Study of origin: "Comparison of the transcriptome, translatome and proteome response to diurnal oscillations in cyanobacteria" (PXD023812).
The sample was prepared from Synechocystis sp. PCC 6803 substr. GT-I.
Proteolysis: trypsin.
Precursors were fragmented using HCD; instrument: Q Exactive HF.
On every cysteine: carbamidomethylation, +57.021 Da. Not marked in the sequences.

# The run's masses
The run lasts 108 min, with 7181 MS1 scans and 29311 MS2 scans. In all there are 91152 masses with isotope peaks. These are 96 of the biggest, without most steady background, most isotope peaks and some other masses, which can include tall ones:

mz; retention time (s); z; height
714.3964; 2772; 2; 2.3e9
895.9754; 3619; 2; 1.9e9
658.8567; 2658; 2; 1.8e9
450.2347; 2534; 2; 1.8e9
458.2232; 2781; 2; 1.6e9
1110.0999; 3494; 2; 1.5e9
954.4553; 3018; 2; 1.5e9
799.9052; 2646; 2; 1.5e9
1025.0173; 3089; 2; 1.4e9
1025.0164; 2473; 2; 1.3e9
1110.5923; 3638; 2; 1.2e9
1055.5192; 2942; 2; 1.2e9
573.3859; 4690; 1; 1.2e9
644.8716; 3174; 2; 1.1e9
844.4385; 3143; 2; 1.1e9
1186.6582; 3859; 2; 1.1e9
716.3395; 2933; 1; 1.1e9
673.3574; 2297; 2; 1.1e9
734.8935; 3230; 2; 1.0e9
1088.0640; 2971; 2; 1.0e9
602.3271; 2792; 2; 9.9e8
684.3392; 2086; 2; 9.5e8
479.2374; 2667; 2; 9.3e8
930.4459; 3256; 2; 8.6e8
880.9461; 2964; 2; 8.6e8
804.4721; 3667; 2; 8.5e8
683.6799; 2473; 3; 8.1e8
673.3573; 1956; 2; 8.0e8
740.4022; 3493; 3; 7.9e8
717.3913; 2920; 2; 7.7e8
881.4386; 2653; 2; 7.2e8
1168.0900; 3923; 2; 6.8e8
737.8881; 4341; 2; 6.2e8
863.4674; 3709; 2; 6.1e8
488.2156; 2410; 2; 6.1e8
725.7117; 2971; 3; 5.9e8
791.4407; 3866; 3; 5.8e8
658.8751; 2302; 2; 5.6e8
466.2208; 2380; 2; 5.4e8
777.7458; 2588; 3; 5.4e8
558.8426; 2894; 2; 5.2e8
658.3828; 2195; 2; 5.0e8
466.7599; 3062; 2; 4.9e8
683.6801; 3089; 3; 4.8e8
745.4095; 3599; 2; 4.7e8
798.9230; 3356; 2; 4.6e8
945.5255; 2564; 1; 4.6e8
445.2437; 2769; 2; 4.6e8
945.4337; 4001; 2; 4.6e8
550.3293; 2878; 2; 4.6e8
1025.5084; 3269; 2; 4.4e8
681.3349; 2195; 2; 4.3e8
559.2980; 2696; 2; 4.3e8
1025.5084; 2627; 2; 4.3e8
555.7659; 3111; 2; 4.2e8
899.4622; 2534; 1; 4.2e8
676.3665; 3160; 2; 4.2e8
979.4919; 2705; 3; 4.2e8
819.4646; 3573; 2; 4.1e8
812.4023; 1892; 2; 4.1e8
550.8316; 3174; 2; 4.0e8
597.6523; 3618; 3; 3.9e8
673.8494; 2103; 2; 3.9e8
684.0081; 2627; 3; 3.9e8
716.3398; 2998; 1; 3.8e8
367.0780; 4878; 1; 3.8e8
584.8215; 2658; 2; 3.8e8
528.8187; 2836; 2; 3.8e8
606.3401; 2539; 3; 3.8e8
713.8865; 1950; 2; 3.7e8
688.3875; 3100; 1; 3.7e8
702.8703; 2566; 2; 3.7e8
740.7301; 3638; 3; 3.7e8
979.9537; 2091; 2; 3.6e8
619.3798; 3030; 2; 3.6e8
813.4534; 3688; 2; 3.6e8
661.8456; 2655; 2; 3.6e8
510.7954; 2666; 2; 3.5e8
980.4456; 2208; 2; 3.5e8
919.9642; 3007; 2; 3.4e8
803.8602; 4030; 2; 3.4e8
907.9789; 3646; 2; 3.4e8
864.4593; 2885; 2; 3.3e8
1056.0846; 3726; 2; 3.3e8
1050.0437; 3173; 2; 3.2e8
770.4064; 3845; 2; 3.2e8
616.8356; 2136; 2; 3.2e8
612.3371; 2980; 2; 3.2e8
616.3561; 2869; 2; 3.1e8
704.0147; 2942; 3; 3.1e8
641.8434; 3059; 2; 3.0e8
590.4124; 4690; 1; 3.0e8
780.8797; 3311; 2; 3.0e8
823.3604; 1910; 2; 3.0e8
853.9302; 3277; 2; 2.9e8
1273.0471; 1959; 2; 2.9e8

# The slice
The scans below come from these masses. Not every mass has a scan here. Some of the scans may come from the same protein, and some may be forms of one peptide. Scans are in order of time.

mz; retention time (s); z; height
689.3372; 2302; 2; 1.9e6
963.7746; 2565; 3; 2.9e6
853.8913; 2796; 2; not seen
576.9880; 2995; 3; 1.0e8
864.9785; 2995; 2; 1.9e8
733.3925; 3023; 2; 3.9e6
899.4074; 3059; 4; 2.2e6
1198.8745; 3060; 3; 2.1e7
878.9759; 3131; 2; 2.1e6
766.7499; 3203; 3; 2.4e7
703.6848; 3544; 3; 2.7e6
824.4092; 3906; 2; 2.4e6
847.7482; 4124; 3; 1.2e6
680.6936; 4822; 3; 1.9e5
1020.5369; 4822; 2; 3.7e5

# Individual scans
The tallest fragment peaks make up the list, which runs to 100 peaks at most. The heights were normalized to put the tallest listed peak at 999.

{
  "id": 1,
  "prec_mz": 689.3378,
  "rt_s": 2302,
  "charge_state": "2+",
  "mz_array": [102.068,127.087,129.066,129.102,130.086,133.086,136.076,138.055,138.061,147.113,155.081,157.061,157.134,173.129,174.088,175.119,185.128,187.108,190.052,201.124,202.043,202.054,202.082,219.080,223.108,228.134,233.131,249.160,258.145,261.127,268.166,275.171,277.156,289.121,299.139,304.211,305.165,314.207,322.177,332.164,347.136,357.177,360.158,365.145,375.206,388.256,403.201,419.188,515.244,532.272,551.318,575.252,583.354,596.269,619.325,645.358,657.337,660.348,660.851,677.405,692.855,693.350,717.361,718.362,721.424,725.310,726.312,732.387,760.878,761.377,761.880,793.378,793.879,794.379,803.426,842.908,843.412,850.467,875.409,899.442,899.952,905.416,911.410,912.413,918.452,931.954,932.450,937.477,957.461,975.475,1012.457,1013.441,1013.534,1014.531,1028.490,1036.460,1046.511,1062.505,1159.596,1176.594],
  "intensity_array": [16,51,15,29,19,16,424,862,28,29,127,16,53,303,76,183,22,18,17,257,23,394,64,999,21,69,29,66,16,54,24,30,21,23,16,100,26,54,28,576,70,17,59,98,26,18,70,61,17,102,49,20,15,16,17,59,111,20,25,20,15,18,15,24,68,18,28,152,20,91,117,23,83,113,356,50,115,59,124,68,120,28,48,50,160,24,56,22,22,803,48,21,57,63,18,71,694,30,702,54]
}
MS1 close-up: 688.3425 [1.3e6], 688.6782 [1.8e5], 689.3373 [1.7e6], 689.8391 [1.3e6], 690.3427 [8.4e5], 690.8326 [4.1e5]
Best hit: NSYYEGIYLQK 0.90
Peak labels:
147.113  y1
275.171  y2
388.256  y3
551.318  y4
721.424  y6
850.467  y7
1013.534  y8
1176.594  y9
202.082  b2
365.145  b3
129.102  y1-H2O
130.086  y1-NH3
258.145  y2-NH3
347.136  b3-H2O
174.088  a2
136.076  immonium Y
1014.531  y8 isotope

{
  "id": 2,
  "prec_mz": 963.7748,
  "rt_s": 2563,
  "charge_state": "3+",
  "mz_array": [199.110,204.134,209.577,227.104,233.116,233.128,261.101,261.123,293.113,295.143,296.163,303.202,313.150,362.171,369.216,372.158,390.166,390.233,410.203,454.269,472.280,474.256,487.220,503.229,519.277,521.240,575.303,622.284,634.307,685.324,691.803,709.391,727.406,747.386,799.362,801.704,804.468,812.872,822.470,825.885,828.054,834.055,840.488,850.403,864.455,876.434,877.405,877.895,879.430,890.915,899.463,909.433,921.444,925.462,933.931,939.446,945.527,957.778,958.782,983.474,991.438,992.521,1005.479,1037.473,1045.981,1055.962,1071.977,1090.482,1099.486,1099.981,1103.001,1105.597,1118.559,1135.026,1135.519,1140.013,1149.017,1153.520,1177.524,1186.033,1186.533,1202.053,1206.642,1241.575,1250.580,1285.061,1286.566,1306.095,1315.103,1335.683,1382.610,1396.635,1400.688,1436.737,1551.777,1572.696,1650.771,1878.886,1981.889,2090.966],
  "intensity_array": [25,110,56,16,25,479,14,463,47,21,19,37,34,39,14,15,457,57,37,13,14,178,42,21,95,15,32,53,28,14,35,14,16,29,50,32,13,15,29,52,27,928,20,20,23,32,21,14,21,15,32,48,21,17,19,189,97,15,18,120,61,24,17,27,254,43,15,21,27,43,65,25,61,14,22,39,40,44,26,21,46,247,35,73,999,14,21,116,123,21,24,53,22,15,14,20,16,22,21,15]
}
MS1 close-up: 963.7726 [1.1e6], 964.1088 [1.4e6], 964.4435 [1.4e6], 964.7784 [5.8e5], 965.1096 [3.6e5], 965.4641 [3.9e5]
Best hit: PYEPPTNPDVECRTDLEELDESVGK 0.99
Peak labels:
204.134  y2
303.202  y3
390.233  y4
519.277  y5
634.307  y6
747.386  y7
876.434  y8
1005.479  y9
1118.559  y10
1650.771  y14
825.885  y14 2+
1878.886  y16
2090.966  y18
1045.981  y18 2+
1103.001  y19 2+
1153.520  y20 2+
1202.053  y21 2+
1250.580  y22 2+
834.055  y22 3+
1315.103  y23 2+
1396.635  y24 2+
261.123  b2
390.166  b3
487.220  b4
685.324  b6
799.362  b7
1071.977  b18 2+
1186.033  b20 2+
1037.473  y18-NH3 2+
1241.575  y22-H2O 2+
1306.095  y23-H2O 2+
372.158  b3-H2O
933.931  b16-H2O 2+
1177.524  b20-NH3 2+
1285.061  b22-H2O 2+
233.128  a2
362.171  a3
957.778  p-H2O 3+
199.110  PT internal
227.104  EP internal
293.113  YE internal
295.143  PTN-H2O internal
296.163  PPT internal
313.150  PTN internal
410.203  PPTN internal
622.284  PPTNPD internal
1186.533  b20 2+ isotope

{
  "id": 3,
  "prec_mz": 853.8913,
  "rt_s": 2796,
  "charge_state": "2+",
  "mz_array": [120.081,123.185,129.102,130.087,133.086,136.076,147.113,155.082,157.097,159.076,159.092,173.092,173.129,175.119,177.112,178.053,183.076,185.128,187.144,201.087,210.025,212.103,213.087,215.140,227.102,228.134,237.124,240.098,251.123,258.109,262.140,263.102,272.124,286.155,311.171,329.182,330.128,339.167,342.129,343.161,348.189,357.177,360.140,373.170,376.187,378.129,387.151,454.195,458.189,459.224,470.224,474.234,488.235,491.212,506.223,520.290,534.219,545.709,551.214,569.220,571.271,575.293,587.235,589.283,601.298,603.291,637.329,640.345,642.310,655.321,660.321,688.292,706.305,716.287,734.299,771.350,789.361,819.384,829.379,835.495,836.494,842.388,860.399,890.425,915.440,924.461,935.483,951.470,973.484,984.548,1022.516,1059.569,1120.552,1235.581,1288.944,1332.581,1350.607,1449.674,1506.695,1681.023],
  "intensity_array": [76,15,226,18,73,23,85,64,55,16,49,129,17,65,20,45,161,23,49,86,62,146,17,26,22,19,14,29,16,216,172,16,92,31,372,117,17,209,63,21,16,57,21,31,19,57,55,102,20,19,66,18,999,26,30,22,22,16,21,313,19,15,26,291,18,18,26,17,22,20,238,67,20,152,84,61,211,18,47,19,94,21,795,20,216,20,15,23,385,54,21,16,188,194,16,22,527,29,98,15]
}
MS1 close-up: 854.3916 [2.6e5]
Best hit: EAGVDDFIAEATPEDK 0.99
Peak labels:
147.113  y1
262.140  y2
488.235  y4
589.283  y5
660.321  y6
789.361  y7
860.399  y8
973.484  y9
1120.552  y10
1235.581  y11
1350.607  y12
1449.674  y13
1506.695  y14
201.087  b2
258.109  b3
357.177  b4
587.235  b6
734.299  b7
129.102  y1-H2O
130.087  y1-NH3
373.170  y3-H2O
470.224  y4-H2O
571.271  y5-H2O
642.310  y6-H2O
771.350  y7-H2O
842.388  y8-H2O
183.076  b2-H2O
240.098  b3-H2O
339.167  b4-H2O
454.195  b5-H2O
569.220  b6-H2O
716.287  b7-H2O
829.379  b8-H2O
173.092  a2
329.182  a4
706.305  a7
157.097  GV internal
185.128  IA internal
227.102  PE internal
228.134  AGV internal
263.102  DF internal
272.124  GVD internal
330.128  VDD internal
342.129  PED internal
343.161  AGVD internal
376.187  DFI internal
378.129  DDF internal
387.151  GVDD internal
491.212  DDFI internal
120.081  immonium F

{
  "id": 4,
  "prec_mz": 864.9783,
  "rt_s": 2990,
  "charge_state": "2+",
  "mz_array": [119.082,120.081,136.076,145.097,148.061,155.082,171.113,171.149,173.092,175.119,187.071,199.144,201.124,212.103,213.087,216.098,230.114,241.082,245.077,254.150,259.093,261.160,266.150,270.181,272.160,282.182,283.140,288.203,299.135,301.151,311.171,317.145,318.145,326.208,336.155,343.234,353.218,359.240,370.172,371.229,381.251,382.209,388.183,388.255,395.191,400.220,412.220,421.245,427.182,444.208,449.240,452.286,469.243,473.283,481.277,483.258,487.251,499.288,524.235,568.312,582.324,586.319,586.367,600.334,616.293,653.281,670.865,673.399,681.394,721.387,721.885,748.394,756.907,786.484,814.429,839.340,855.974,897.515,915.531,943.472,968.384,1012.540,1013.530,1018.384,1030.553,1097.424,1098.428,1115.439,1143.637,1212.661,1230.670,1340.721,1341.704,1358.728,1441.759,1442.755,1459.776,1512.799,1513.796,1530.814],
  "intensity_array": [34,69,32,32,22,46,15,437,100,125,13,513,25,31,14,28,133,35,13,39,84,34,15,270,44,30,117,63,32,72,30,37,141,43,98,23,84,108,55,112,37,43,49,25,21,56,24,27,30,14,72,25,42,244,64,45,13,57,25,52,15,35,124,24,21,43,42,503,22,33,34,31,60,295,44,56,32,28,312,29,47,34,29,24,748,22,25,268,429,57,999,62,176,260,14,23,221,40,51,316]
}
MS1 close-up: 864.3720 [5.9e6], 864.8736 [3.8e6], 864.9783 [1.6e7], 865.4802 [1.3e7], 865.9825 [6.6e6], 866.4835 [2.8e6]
Best hit: VVATQSLDELSINAIR 0.99
Peak labels:
175.119  y1
288.203  y2
359.240  y3
473.283  y4
586.367  y5
673.399  y6
786.484  y7
915.531  y8
1030.553  y9
1143.637  y10
1230.670  y11
1358.728  y12
1459.776  y13
1530.814  y14
199.144  b2
270.181  b3
371.229  b4
499.288  b5
586.319  b6
814.429  b8
943.472  b9
1441.759  b14
897.515  y8-H2O
1012.540  y9-H2O
1013.530  y9-NH3
1212.661  y11-H2O
1340.721  y12-H2O
1341.704  y12-NH3
670.865  y12-H2O 2+
1442.755  y13-NH3
721.387  y13-H2O 2+
721.885  y13-NH3 2+
1512.799  y14-H2O
1513.796  y14-NH3
756.907  y14-H2O 2+
353.218  b4-H2O
481.277  b5-H2O
568.312  b6-H2O
681.394  b7-H2O
171.149  a2
343.234  a4
855.974  p-H2O 2+
145.097  AT-CO internal
155.082  AT-H2O internal
171.113  VA internal
173.092  AT internal
201.124  SL internal
212.103  TQ-H2O internal
216.098  QS internal
230.114  TQ internal
245.077  DE internal
254.150  VAT-H2O internal
272.160  VAT internal
283.140  ATQ-H2O internal
299.135  TQS-H2O internal
301.151  ATQ internal
317.145  TQS internal
388.183  ATQS internal
400.220  VATQ internal
444.208  QSLD internal
Looks chimeric with: STFLYPPAEEEGEEE/2 at m/z 863.87, with y1 148.061, b3 336.155, b4 449.240, y9 1018.384, y10 1115.439

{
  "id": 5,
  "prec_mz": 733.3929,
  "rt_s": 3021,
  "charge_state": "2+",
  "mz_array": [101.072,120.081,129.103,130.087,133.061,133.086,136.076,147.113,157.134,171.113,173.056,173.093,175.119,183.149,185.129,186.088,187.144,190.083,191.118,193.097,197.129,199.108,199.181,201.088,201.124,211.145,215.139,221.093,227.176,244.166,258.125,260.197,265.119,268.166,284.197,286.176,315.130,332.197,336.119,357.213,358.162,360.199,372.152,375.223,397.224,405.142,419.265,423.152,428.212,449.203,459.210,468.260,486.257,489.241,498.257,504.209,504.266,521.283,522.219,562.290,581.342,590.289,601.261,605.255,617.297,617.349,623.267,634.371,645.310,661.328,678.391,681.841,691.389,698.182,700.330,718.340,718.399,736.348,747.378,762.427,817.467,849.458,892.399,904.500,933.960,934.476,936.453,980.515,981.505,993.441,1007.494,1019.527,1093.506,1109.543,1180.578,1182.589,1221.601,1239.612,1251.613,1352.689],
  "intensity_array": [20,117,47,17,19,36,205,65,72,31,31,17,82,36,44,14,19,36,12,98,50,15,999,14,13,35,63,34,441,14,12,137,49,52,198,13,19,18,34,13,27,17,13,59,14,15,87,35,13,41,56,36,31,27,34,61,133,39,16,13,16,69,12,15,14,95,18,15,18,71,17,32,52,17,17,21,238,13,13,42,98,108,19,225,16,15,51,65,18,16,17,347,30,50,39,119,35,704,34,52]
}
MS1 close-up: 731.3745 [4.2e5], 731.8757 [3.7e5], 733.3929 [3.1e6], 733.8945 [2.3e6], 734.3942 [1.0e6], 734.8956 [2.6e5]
Best hit: LLGYDSVTIEDIK 0.99
Peak labels:
147.113  y1
260.197  y2
375.223  y3
504.266  y4
617.349  y5
718.399  y6
817.467  y7
904.500  y8
1019.527  y9
1182.589  y10
1239.612  y11
1352.689  y12
227.176  b2
284.197  b3
562.290  b5
129.103  y1-H2O
130.087  y1-NH3
357.213  y3-H2O
486.257  y4-H2O
1221.601  y11-H2O
199.181  a2
171.113  LG internal
187.144  TI-CO internal
193.097  GY-CO internal
197.129  TI-H2O internal
201.124  VT internal
215.139  TI internal
221.093  GY internal
336.119  GYD internal
358.162  IED internal
423.152  GYDS internal
449.203  LGYD internal
459.210  TIED internal
136.076  immonium Y

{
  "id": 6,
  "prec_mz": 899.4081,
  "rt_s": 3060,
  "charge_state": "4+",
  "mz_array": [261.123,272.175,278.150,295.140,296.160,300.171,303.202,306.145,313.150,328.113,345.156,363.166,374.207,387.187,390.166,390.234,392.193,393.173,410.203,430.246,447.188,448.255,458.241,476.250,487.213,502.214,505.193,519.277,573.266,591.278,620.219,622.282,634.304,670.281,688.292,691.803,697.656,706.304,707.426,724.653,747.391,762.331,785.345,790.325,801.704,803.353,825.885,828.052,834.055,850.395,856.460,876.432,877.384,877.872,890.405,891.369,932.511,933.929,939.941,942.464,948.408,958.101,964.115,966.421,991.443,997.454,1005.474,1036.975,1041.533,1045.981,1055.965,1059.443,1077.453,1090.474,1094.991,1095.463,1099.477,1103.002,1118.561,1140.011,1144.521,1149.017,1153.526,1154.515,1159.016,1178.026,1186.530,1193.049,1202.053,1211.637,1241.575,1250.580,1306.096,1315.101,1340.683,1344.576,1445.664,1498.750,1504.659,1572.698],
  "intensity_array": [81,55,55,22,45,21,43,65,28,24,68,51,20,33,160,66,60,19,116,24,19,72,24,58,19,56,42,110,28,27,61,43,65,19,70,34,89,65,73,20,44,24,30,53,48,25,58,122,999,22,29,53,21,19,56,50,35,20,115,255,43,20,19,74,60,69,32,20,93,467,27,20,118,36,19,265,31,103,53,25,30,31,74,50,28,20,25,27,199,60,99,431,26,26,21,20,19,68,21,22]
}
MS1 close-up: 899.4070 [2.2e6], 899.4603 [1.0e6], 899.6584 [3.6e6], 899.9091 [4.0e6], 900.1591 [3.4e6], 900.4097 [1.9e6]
Compared with scan 2, the neutral mass is about 705.30 Da heavier. The peaks in common include scan 2's y14 2+, y18 2+, y19 2+, y20 2+, y21 2+, y22 2+, y22 3+ and y23 2+. Shifted by that mass: scan 2's b2 to 966.421 (b9 here), b3 to 1095.463 (b10 here), b7 to 1504.659 (b14 here).
Best hit: GFTGIDDPYEPPTNPDVECRTDLEELDESVGK 0.99
Peak labels:
303.202  y3
390.234  y4
519.277  y5
634.304  y6
747.391  y7
876.432  y8
1005.474  y9
1118.561  y10
825.885  y14 2+
890.405  y15 2+
939.941  y16 2+
997.454  y17 2+
1045.981  y18 2+
697.656  y18 3+
1103.002  y19 2+
1153.526  y20 2+
1202.053  y21 2+
801.704  y21 3+
1250.580  y22 2+
834.055  y22 3+
1315.101  y23 2+
306.145  b3
363.166  b4
476.250  b5
591.278  b6
706.304  b7
803.353  b8
966.421  b9
1095.463  b10
1504.659  b14
1036.975  y18-H2O 2+
1144.521  y20-H2O 2+
1193.049  y21-H2O 2+
1241.575  y22-H2O 2+
1306.096  y23-H2O 2+
345.156  b4-H2O
458.241  b5-H2O
573.266  b6-H2O
688.292  b7-H2O
785.345  b8-H2O
948.408  b9-H2O
1077.453  b10-H2O
278.150  a3
448.255  a5
261.123  PY internal
295.140  PTN-H2O internal
296.160  PPT internal
313.150  PTN internal
328.113  DDP internal
387.187  TGID internal
390.166  PYE internal
410.203  PPTN internal
505.193  DPYE internal
622.282  PPTNPD internal
Looks chimeric with: WIGTEGIVPVDNDNLR/2 at m/z 899.46, with b2 300.171, b8 856.460, y8 942.464, y9 1041.533, y11 1211.637, y12 1340.683, y14 1498.750

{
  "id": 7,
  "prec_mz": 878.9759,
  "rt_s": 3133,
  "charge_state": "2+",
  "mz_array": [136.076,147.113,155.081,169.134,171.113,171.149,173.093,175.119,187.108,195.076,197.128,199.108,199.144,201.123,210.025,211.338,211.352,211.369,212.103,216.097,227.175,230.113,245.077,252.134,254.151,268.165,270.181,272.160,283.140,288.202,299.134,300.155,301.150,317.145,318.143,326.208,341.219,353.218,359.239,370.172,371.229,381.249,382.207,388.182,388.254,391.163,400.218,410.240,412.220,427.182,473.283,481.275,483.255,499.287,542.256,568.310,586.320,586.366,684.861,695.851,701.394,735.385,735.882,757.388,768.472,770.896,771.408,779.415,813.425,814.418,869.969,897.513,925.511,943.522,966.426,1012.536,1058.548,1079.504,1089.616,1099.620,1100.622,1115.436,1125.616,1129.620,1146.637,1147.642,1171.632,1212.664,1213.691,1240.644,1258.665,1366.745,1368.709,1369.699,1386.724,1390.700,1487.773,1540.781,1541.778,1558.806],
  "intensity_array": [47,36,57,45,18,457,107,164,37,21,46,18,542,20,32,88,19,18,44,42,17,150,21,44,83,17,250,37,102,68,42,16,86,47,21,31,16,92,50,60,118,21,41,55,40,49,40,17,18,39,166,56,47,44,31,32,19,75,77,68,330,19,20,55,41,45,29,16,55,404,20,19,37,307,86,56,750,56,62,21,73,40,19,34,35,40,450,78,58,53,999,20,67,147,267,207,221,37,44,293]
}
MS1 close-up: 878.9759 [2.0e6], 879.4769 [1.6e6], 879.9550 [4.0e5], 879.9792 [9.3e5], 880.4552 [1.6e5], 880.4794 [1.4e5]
Against scan 4, this peptide measures about 28.00 Da heavier. The peaks in common include that scan's b4, b5, b6, y1, y2, y3, y4 and y5. Shifted by that mass: that scan's y6 to 701.394, y8 to 943.522, y9 to 1058.548, y10 to 1171.632, y11 to 1258.665.
Best hit: VVATQSLDELS[Formyl]INAIR 0.90
Peak labels:
175.119  y1
288.202  y2
359.239  y3
473.283  y4
586.366  y5
701.394  y6
943.522  y8
1058.548  y9
1171.632  y10
1258.665  y11
1386.724  y12
1487.773  y13
1558.806  y14
199.144  b2
270.181  b3
371.229  b4
499.287  b5
586.320  b6
925.511  y8-H2O
1240.644  y11-H2O
1368.709  y12-H2O
1369.699  y12-NH3
684.861  y12-H2O 2+
735.385  y13-H2O 2+
735.882  y13-NH3 2+
1541.778  y14-NH3
770.896  y14-H2O 2+
353.218  b4-H2O
481.275  b5-H2O
568.310  b6-H2O
171.149  a2
869.969  p-H2O 2+
155.081  AT-H2O internal
171.113  VA internal
173.093  AT internal
201.123  SL internal
212.103  TQ-H2O internal
216.097  QS internal
230.113  TQ internal
245.077  DE internal
254.151  VAT-H2O internal
272.160  VAT internal
283.140  ATQ-H2O internal
299.134  TQS-H2O internal
301.150  ATQ internal
317.145  TQS internal
388.182  ATQS internal
400.218  VATQ internal

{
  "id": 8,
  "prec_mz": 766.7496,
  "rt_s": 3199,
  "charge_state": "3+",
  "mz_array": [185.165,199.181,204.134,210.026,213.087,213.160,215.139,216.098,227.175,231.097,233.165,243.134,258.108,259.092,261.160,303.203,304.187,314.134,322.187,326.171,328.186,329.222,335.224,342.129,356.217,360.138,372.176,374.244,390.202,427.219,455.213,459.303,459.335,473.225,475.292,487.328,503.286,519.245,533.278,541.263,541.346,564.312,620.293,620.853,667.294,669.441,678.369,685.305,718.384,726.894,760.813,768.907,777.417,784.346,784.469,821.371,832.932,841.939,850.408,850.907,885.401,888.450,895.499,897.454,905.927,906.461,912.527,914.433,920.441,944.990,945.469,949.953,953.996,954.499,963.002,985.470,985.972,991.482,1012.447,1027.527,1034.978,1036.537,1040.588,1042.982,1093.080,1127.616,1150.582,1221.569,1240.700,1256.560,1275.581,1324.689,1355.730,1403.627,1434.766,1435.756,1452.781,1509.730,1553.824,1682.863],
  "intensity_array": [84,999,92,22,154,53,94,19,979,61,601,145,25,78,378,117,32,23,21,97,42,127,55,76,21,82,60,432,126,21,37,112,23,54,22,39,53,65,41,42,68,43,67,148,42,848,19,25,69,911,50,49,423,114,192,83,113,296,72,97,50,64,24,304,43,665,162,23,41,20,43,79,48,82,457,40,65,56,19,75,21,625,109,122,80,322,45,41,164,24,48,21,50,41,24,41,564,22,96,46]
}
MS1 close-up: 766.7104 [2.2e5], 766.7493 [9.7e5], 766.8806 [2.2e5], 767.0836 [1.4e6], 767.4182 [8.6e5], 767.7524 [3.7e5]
Best hit: ILFLEETPDLSQQDPIRVGK 0.99
Peak labels:
204.134  y2
303.203  y3
459.303  y4
669.441  y6
335.224  y6 2+
784.469  y7
912.527  y8
1040.588  y9
1127.616  y10
564.312  y10 2+
1240.700  y11
620.853  y11 2+
1355.730  y12
678.369  y12 2+
1452.781  y13
726.894  y13 2+
1553.824  y14
777.417  y14 2+
1682.863  y15
841.939  y15 2+
906.461  y16 2+
963.002  y17 2+
1036.537  y18 2+
1093.080  y19 2+
227.175  b2
374.244  b3
487.328  b4
895.499  y8-NH3
1434.766  y13-H2O
1435.756  y13-NH3
718.384  y13-NH3 2+
768.907  y14-NH3 2+
832.932  y15-H2O 2+
897.454  y16-H2O 2+
953.996  y17-H2O 2+
1027.527  y18-H2O 2+
199.181  a2
459.335  a4
213.087  PD internal
215.139  LE-CO internal
216.098  SQ internal
231.097  ET internal
233.165  LF-CO internal
243.134  LE internal
259.092  EE internal
261.160  LF internal
314.134  TPD internal
326.171  PDL internal
342.129  EET-H2O internal
360.138  EET internal
372.176  LEE internal
390.202  FLE internal
427.219  TPDL internal
473.225  LEET internal
503.286  LFLE internal
519.245  FLEE internal
541.263  PDLSQ internal
954.499  y17-H2O 2+ isotope

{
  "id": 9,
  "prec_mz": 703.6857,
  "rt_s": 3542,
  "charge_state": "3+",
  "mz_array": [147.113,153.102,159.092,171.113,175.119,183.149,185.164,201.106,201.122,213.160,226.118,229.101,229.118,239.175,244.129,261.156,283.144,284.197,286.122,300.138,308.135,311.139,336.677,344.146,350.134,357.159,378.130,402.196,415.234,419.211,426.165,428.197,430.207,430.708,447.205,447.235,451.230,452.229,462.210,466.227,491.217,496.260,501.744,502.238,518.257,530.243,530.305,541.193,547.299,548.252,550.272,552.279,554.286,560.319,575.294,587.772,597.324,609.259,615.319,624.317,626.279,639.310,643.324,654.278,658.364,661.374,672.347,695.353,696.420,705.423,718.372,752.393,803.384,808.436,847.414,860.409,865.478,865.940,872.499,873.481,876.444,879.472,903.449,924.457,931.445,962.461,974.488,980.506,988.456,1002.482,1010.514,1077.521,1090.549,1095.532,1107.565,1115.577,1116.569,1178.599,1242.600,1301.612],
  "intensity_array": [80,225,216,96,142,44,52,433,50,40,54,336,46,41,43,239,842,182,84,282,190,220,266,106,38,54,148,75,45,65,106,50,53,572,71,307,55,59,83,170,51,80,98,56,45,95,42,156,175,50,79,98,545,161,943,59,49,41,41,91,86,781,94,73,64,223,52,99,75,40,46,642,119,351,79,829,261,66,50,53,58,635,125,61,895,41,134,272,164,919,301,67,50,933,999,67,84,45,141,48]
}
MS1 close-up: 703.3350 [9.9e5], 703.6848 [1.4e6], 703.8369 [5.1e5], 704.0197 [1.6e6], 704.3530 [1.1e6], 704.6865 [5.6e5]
Best hit: [Delta:H(2)C(2)]-SGHPGLPMGAAPMAFTLWNK 0.55
Peak labels:
147.113  y1
261.156  y2
447.235  y3
560.319  y4
808.436  y6
879.472  y7
1010.514  y8
1107.565  y9
554.286  y9 2+
1178.599  y10
308.135  b3
462.210  b5
575.294  b6
672.347  b7
336.677  b7 2+
803.384  b8
402.196  b8 2+
860.409  b9
430.708  b9 2+
931.445  b10
466.227  b10 2+
1002.482  b11
501.744  b11 2+
550.272  b12 2+
1301.612  b14
244.129  y2-NH3
430.207  y3-NH3
547.299  a6
903.449  a10
974.488  a11
171.113  GL internal
201.106  PM-CO internal
229.101  PM internal
286.122  PMG internal
300.138  APM internal
357.159  PMGA internal
428.197  PMGAA internal
447.205  PMAF internal
496.260  PGLPM internal
548.252  PMAFT internal
159.092  immonium W

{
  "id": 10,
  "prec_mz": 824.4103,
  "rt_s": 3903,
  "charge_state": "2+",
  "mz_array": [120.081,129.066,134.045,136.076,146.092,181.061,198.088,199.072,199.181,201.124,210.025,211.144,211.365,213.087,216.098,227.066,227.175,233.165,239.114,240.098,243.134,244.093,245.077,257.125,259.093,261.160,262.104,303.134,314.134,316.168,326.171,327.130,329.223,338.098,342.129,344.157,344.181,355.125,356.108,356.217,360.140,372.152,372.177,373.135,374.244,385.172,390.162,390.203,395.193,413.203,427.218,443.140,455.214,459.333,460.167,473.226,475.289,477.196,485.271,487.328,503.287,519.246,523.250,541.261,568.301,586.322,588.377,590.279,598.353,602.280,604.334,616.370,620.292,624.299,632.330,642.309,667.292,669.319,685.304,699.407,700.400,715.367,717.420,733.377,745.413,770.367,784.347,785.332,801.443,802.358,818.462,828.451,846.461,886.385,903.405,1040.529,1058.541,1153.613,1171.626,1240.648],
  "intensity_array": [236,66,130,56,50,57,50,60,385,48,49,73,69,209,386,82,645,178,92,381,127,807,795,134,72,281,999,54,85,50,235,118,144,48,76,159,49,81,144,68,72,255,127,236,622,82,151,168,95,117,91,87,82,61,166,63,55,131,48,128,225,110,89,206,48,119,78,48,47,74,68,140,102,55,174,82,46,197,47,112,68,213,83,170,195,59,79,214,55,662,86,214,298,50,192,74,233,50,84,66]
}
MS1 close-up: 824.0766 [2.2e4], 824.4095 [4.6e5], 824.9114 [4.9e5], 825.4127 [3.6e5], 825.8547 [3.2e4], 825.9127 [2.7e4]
Compared with scan 8, the neutral mass is about 650.42 Da lighter. The peaks in common include that scan's b2, b3 and b4. Moved by the same mass: scan 8's y7 to 134.045 (y1 here), y8 to 262.104 (y2 here), y9 to 390.162 (y3 here), y10 to 477.196 (y4 here), y11 to 590.279 (y5 here).
Best hit: ILFLEETPDLSQQD 0.99
Peak labels:
134.045  y1
262.104  y2
390.162  y3
477.196  y4
590.279  y5
802.358  y7
903.405  y8
227.175  b2
374.244  b3
487.328  b4
616.370  b5
745.413  b6
846.461  b7
1058.541  b9
1171.626  b10
244.093  y2-H2O
245.077  y2-NH3
372.152  y3-H2O
373.135  y3-NH3
460.167  y4-NH3
784.347  y7-H2O
785.332  y7-NH3
886.385  y8-NH3
828.451  b7-H2O
1040.529  b9-H2O
1153.613  b10-H2O
1240.648  b11-H2O
199.181  a2
459.333  a4
588.377  a5
717.420  a6
818.462  a7
198.088  SQ-H2O internal
201.124  LS internal
213.087  PD internal
216.098  SQ internal
233.165  LF-CO internal
243.134  LE internal
257.125  QQ internal
259.093  EE internal
261.160  LF internal
314.134  TPD internal
326.171  PDL internal
342.129  EET-H2O internal
344.157  SQQ internal
360.140  EET internal
372.177  LEE internal
390.203  FLE internal
413.203  PDLS internal
427.218  TPDL internal
473.226  LEET internal
503.287  LFLE internal
519.246  FLEE internal
541.261  PDLSQ internal
669.319  PDLSQQ internal
120.081  immonium F

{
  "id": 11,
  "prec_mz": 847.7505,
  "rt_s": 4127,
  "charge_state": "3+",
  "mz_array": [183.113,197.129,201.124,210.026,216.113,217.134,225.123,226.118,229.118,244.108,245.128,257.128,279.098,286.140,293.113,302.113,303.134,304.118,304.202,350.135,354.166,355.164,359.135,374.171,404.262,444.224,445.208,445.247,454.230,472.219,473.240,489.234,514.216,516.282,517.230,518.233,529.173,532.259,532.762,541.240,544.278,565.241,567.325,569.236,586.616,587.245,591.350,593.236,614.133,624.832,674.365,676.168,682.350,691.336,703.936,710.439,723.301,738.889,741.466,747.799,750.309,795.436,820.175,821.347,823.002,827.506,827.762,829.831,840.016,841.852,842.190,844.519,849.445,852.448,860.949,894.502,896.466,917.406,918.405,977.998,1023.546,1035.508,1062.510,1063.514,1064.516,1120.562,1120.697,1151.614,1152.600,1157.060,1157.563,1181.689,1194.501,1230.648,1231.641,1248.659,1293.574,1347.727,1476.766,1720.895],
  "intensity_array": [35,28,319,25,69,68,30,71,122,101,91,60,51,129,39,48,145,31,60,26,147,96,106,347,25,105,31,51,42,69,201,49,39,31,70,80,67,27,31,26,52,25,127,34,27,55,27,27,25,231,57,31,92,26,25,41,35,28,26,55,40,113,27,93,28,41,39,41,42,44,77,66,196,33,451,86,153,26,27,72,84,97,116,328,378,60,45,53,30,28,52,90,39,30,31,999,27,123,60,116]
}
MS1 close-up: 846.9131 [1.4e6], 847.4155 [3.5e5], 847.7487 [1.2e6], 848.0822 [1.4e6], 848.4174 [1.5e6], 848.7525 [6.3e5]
Best hit: N[Deamidated]LGWDYAPFEVPQEVLDYTRK 0.98
Peak labels:
404.262  y3
567.325  y4
682.350  y5
795.436  y6
894.502  y7
1023.546  y8
1151.614  y9
1248.659  y10
624.832  y10 2+
1347.727  y11
674.365  y11 2+
1476.766  y12
738.889  y12 2+
1720.895  y14
860.949  y14 2+
896.466  y15 2+
977.998  y16 2+
1035.508  y17 2+
1157.060  y19 2+
229.118  b2
286.140  b3
472.219  b4
587.245  b5
750.309  b6
821.347  b7
918.405  b8
1194.501  b10
1293.574  b11
1230.648  y10-H2O
1231.641  y10-NH3
569.236  b5-H2O
201.124  a2
444.224  a4
197.129  VP internal
216.113  GW-CO internal
217.134  PF-CO internal
226.118  PQ internal
244.108  GW internal
245.128  PF internal
279.098  DY internal
302.113  WD internal
350.135  DYA internal
359.135  GWD internal
374.171  PFE internal
445.208  APFE internal
454.230  EVPQ internal
473.240  PFEV internal
1157.563  y19 2+ isotope

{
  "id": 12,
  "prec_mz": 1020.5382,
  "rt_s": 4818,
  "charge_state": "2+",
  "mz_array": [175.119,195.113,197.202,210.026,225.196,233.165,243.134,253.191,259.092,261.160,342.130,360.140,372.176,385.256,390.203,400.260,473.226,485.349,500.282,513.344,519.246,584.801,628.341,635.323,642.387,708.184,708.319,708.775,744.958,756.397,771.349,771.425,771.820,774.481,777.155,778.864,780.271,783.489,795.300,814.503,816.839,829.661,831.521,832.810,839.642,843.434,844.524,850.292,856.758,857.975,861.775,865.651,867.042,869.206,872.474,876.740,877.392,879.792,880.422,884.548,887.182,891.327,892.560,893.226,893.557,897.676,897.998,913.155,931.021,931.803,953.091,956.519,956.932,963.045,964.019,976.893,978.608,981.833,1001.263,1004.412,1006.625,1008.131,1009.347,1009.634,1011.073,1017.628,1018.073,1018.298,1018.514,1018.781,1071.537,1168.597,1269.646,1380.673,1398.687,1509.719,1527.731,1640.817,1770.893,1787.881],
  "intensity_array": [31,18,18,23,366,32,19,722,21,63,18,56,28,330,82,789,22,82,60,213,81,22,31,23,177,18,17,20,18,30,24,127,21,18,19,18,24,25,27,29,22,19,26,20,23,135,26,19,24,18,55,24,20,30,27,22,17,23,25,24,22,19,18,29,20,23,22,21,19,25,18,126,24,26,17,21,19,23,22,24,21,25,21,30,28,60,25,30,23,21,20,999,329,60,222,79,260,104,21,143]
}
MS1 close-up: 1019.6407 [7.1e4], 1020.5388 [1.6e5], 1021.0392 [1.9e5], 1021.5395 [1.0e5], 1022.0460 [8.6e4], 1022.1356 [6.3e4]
Best hit: [Delta:H(2)C(2)]-ILFLEETPDLSQQDPIR 0.90
Peak labels:
175.119  y1
385.256  y3
500.282  y4
628.341  y5
756.397  y6
843.434  y7
956.519  y8
1071.537  y9
1168.597  y10
584.801  y10 2+
1269.646  y11
635.323  y11 2+
1398.687  y12
1527.731  y13
1640.817  y14
1787.881  y15
253.191  b2
400.260  b3
513.344  b4
642.387  b5
771.425  b6
872.474  b7
1380.673  y12-H2O
1509.719  y13-H2O
225.196  a2
485.349  a4
233.165  LF-CO internal
243.134  LE internal
259.092  EE internal
261.160  LF internal
342.130  EET-H2O internal
360.140  EET internal
372.176  LEE internal
390.203  FLE internal
473.226  LEET internal
519.246  FLEE internal

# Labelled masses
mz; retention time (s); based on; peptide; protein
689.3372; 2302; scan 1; NSYYEGIYLQK; Slr1196 protein (P73344)
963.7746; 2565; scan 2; PYEPPTNPDVECRTDLEELDESVGK; cysC
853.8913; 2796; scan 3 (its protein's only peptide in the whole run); EAGVDDFIAEATPEDK; kdpB (rests on one peptide)
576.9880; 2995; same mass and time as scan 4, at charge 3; VVATQSLDELSINAIR; tktA
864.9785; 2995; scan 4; VVATQSLDELSINAIR; tktA
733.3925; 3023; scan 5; LLGYDSVTIEDIK; tktA
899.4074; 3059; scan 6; GFTGIDDPYEPPTNPDVECRTDLEELDESVGK; cysC
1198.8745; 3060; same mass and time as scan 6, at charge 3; GFTGIDDPYEPPTNPDVECRTDLEELDESVGK; cysC
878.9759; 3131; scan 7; VVATQSLDELS[Formyl]INAIR; tktA
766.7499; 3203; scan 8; ILFLEETPDLSQQDPIRVGK; bfrA
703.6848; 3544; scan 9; [Delta:H(2)C(2)]-SGHPGLPMGAAPMAFTLWNK (uncertain); tktA, if the peptide is right
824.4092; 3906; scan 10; ILFLEETPDLSQQD; bfrA
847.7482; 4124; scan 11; N[Deamidated]LGWDYAPFEVPQEVLDYTRK; tktA
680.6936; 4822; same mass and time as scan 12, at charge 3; [Delta:H(2)C(2)]-ILFLEETPDLSQQDPIR; bfrA
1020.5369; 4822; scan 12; [Delta:H(2)C(2)]-ILFLEETPDLSQQDPIR; bfrA

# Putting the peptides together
- Scans 2 and 6: 2 peptides of Probable adenylyl-sulfate kinase (cysC, P72940). These scans cover residues 133-164 of its 177 residues.
- Scans 4, 5, 7 and 11: 3 peptides of Transketolase (tktA, P73282). These scans cover residues 2-17, 82-94 and 283-303 of its 670 residues. Scan 9 may belong here too.
- Scans 8, 10 and 12: 3 peptides of Bacterial ferritin (bfrA, P24602). These scans cover residues 62-81 of its 156 residues.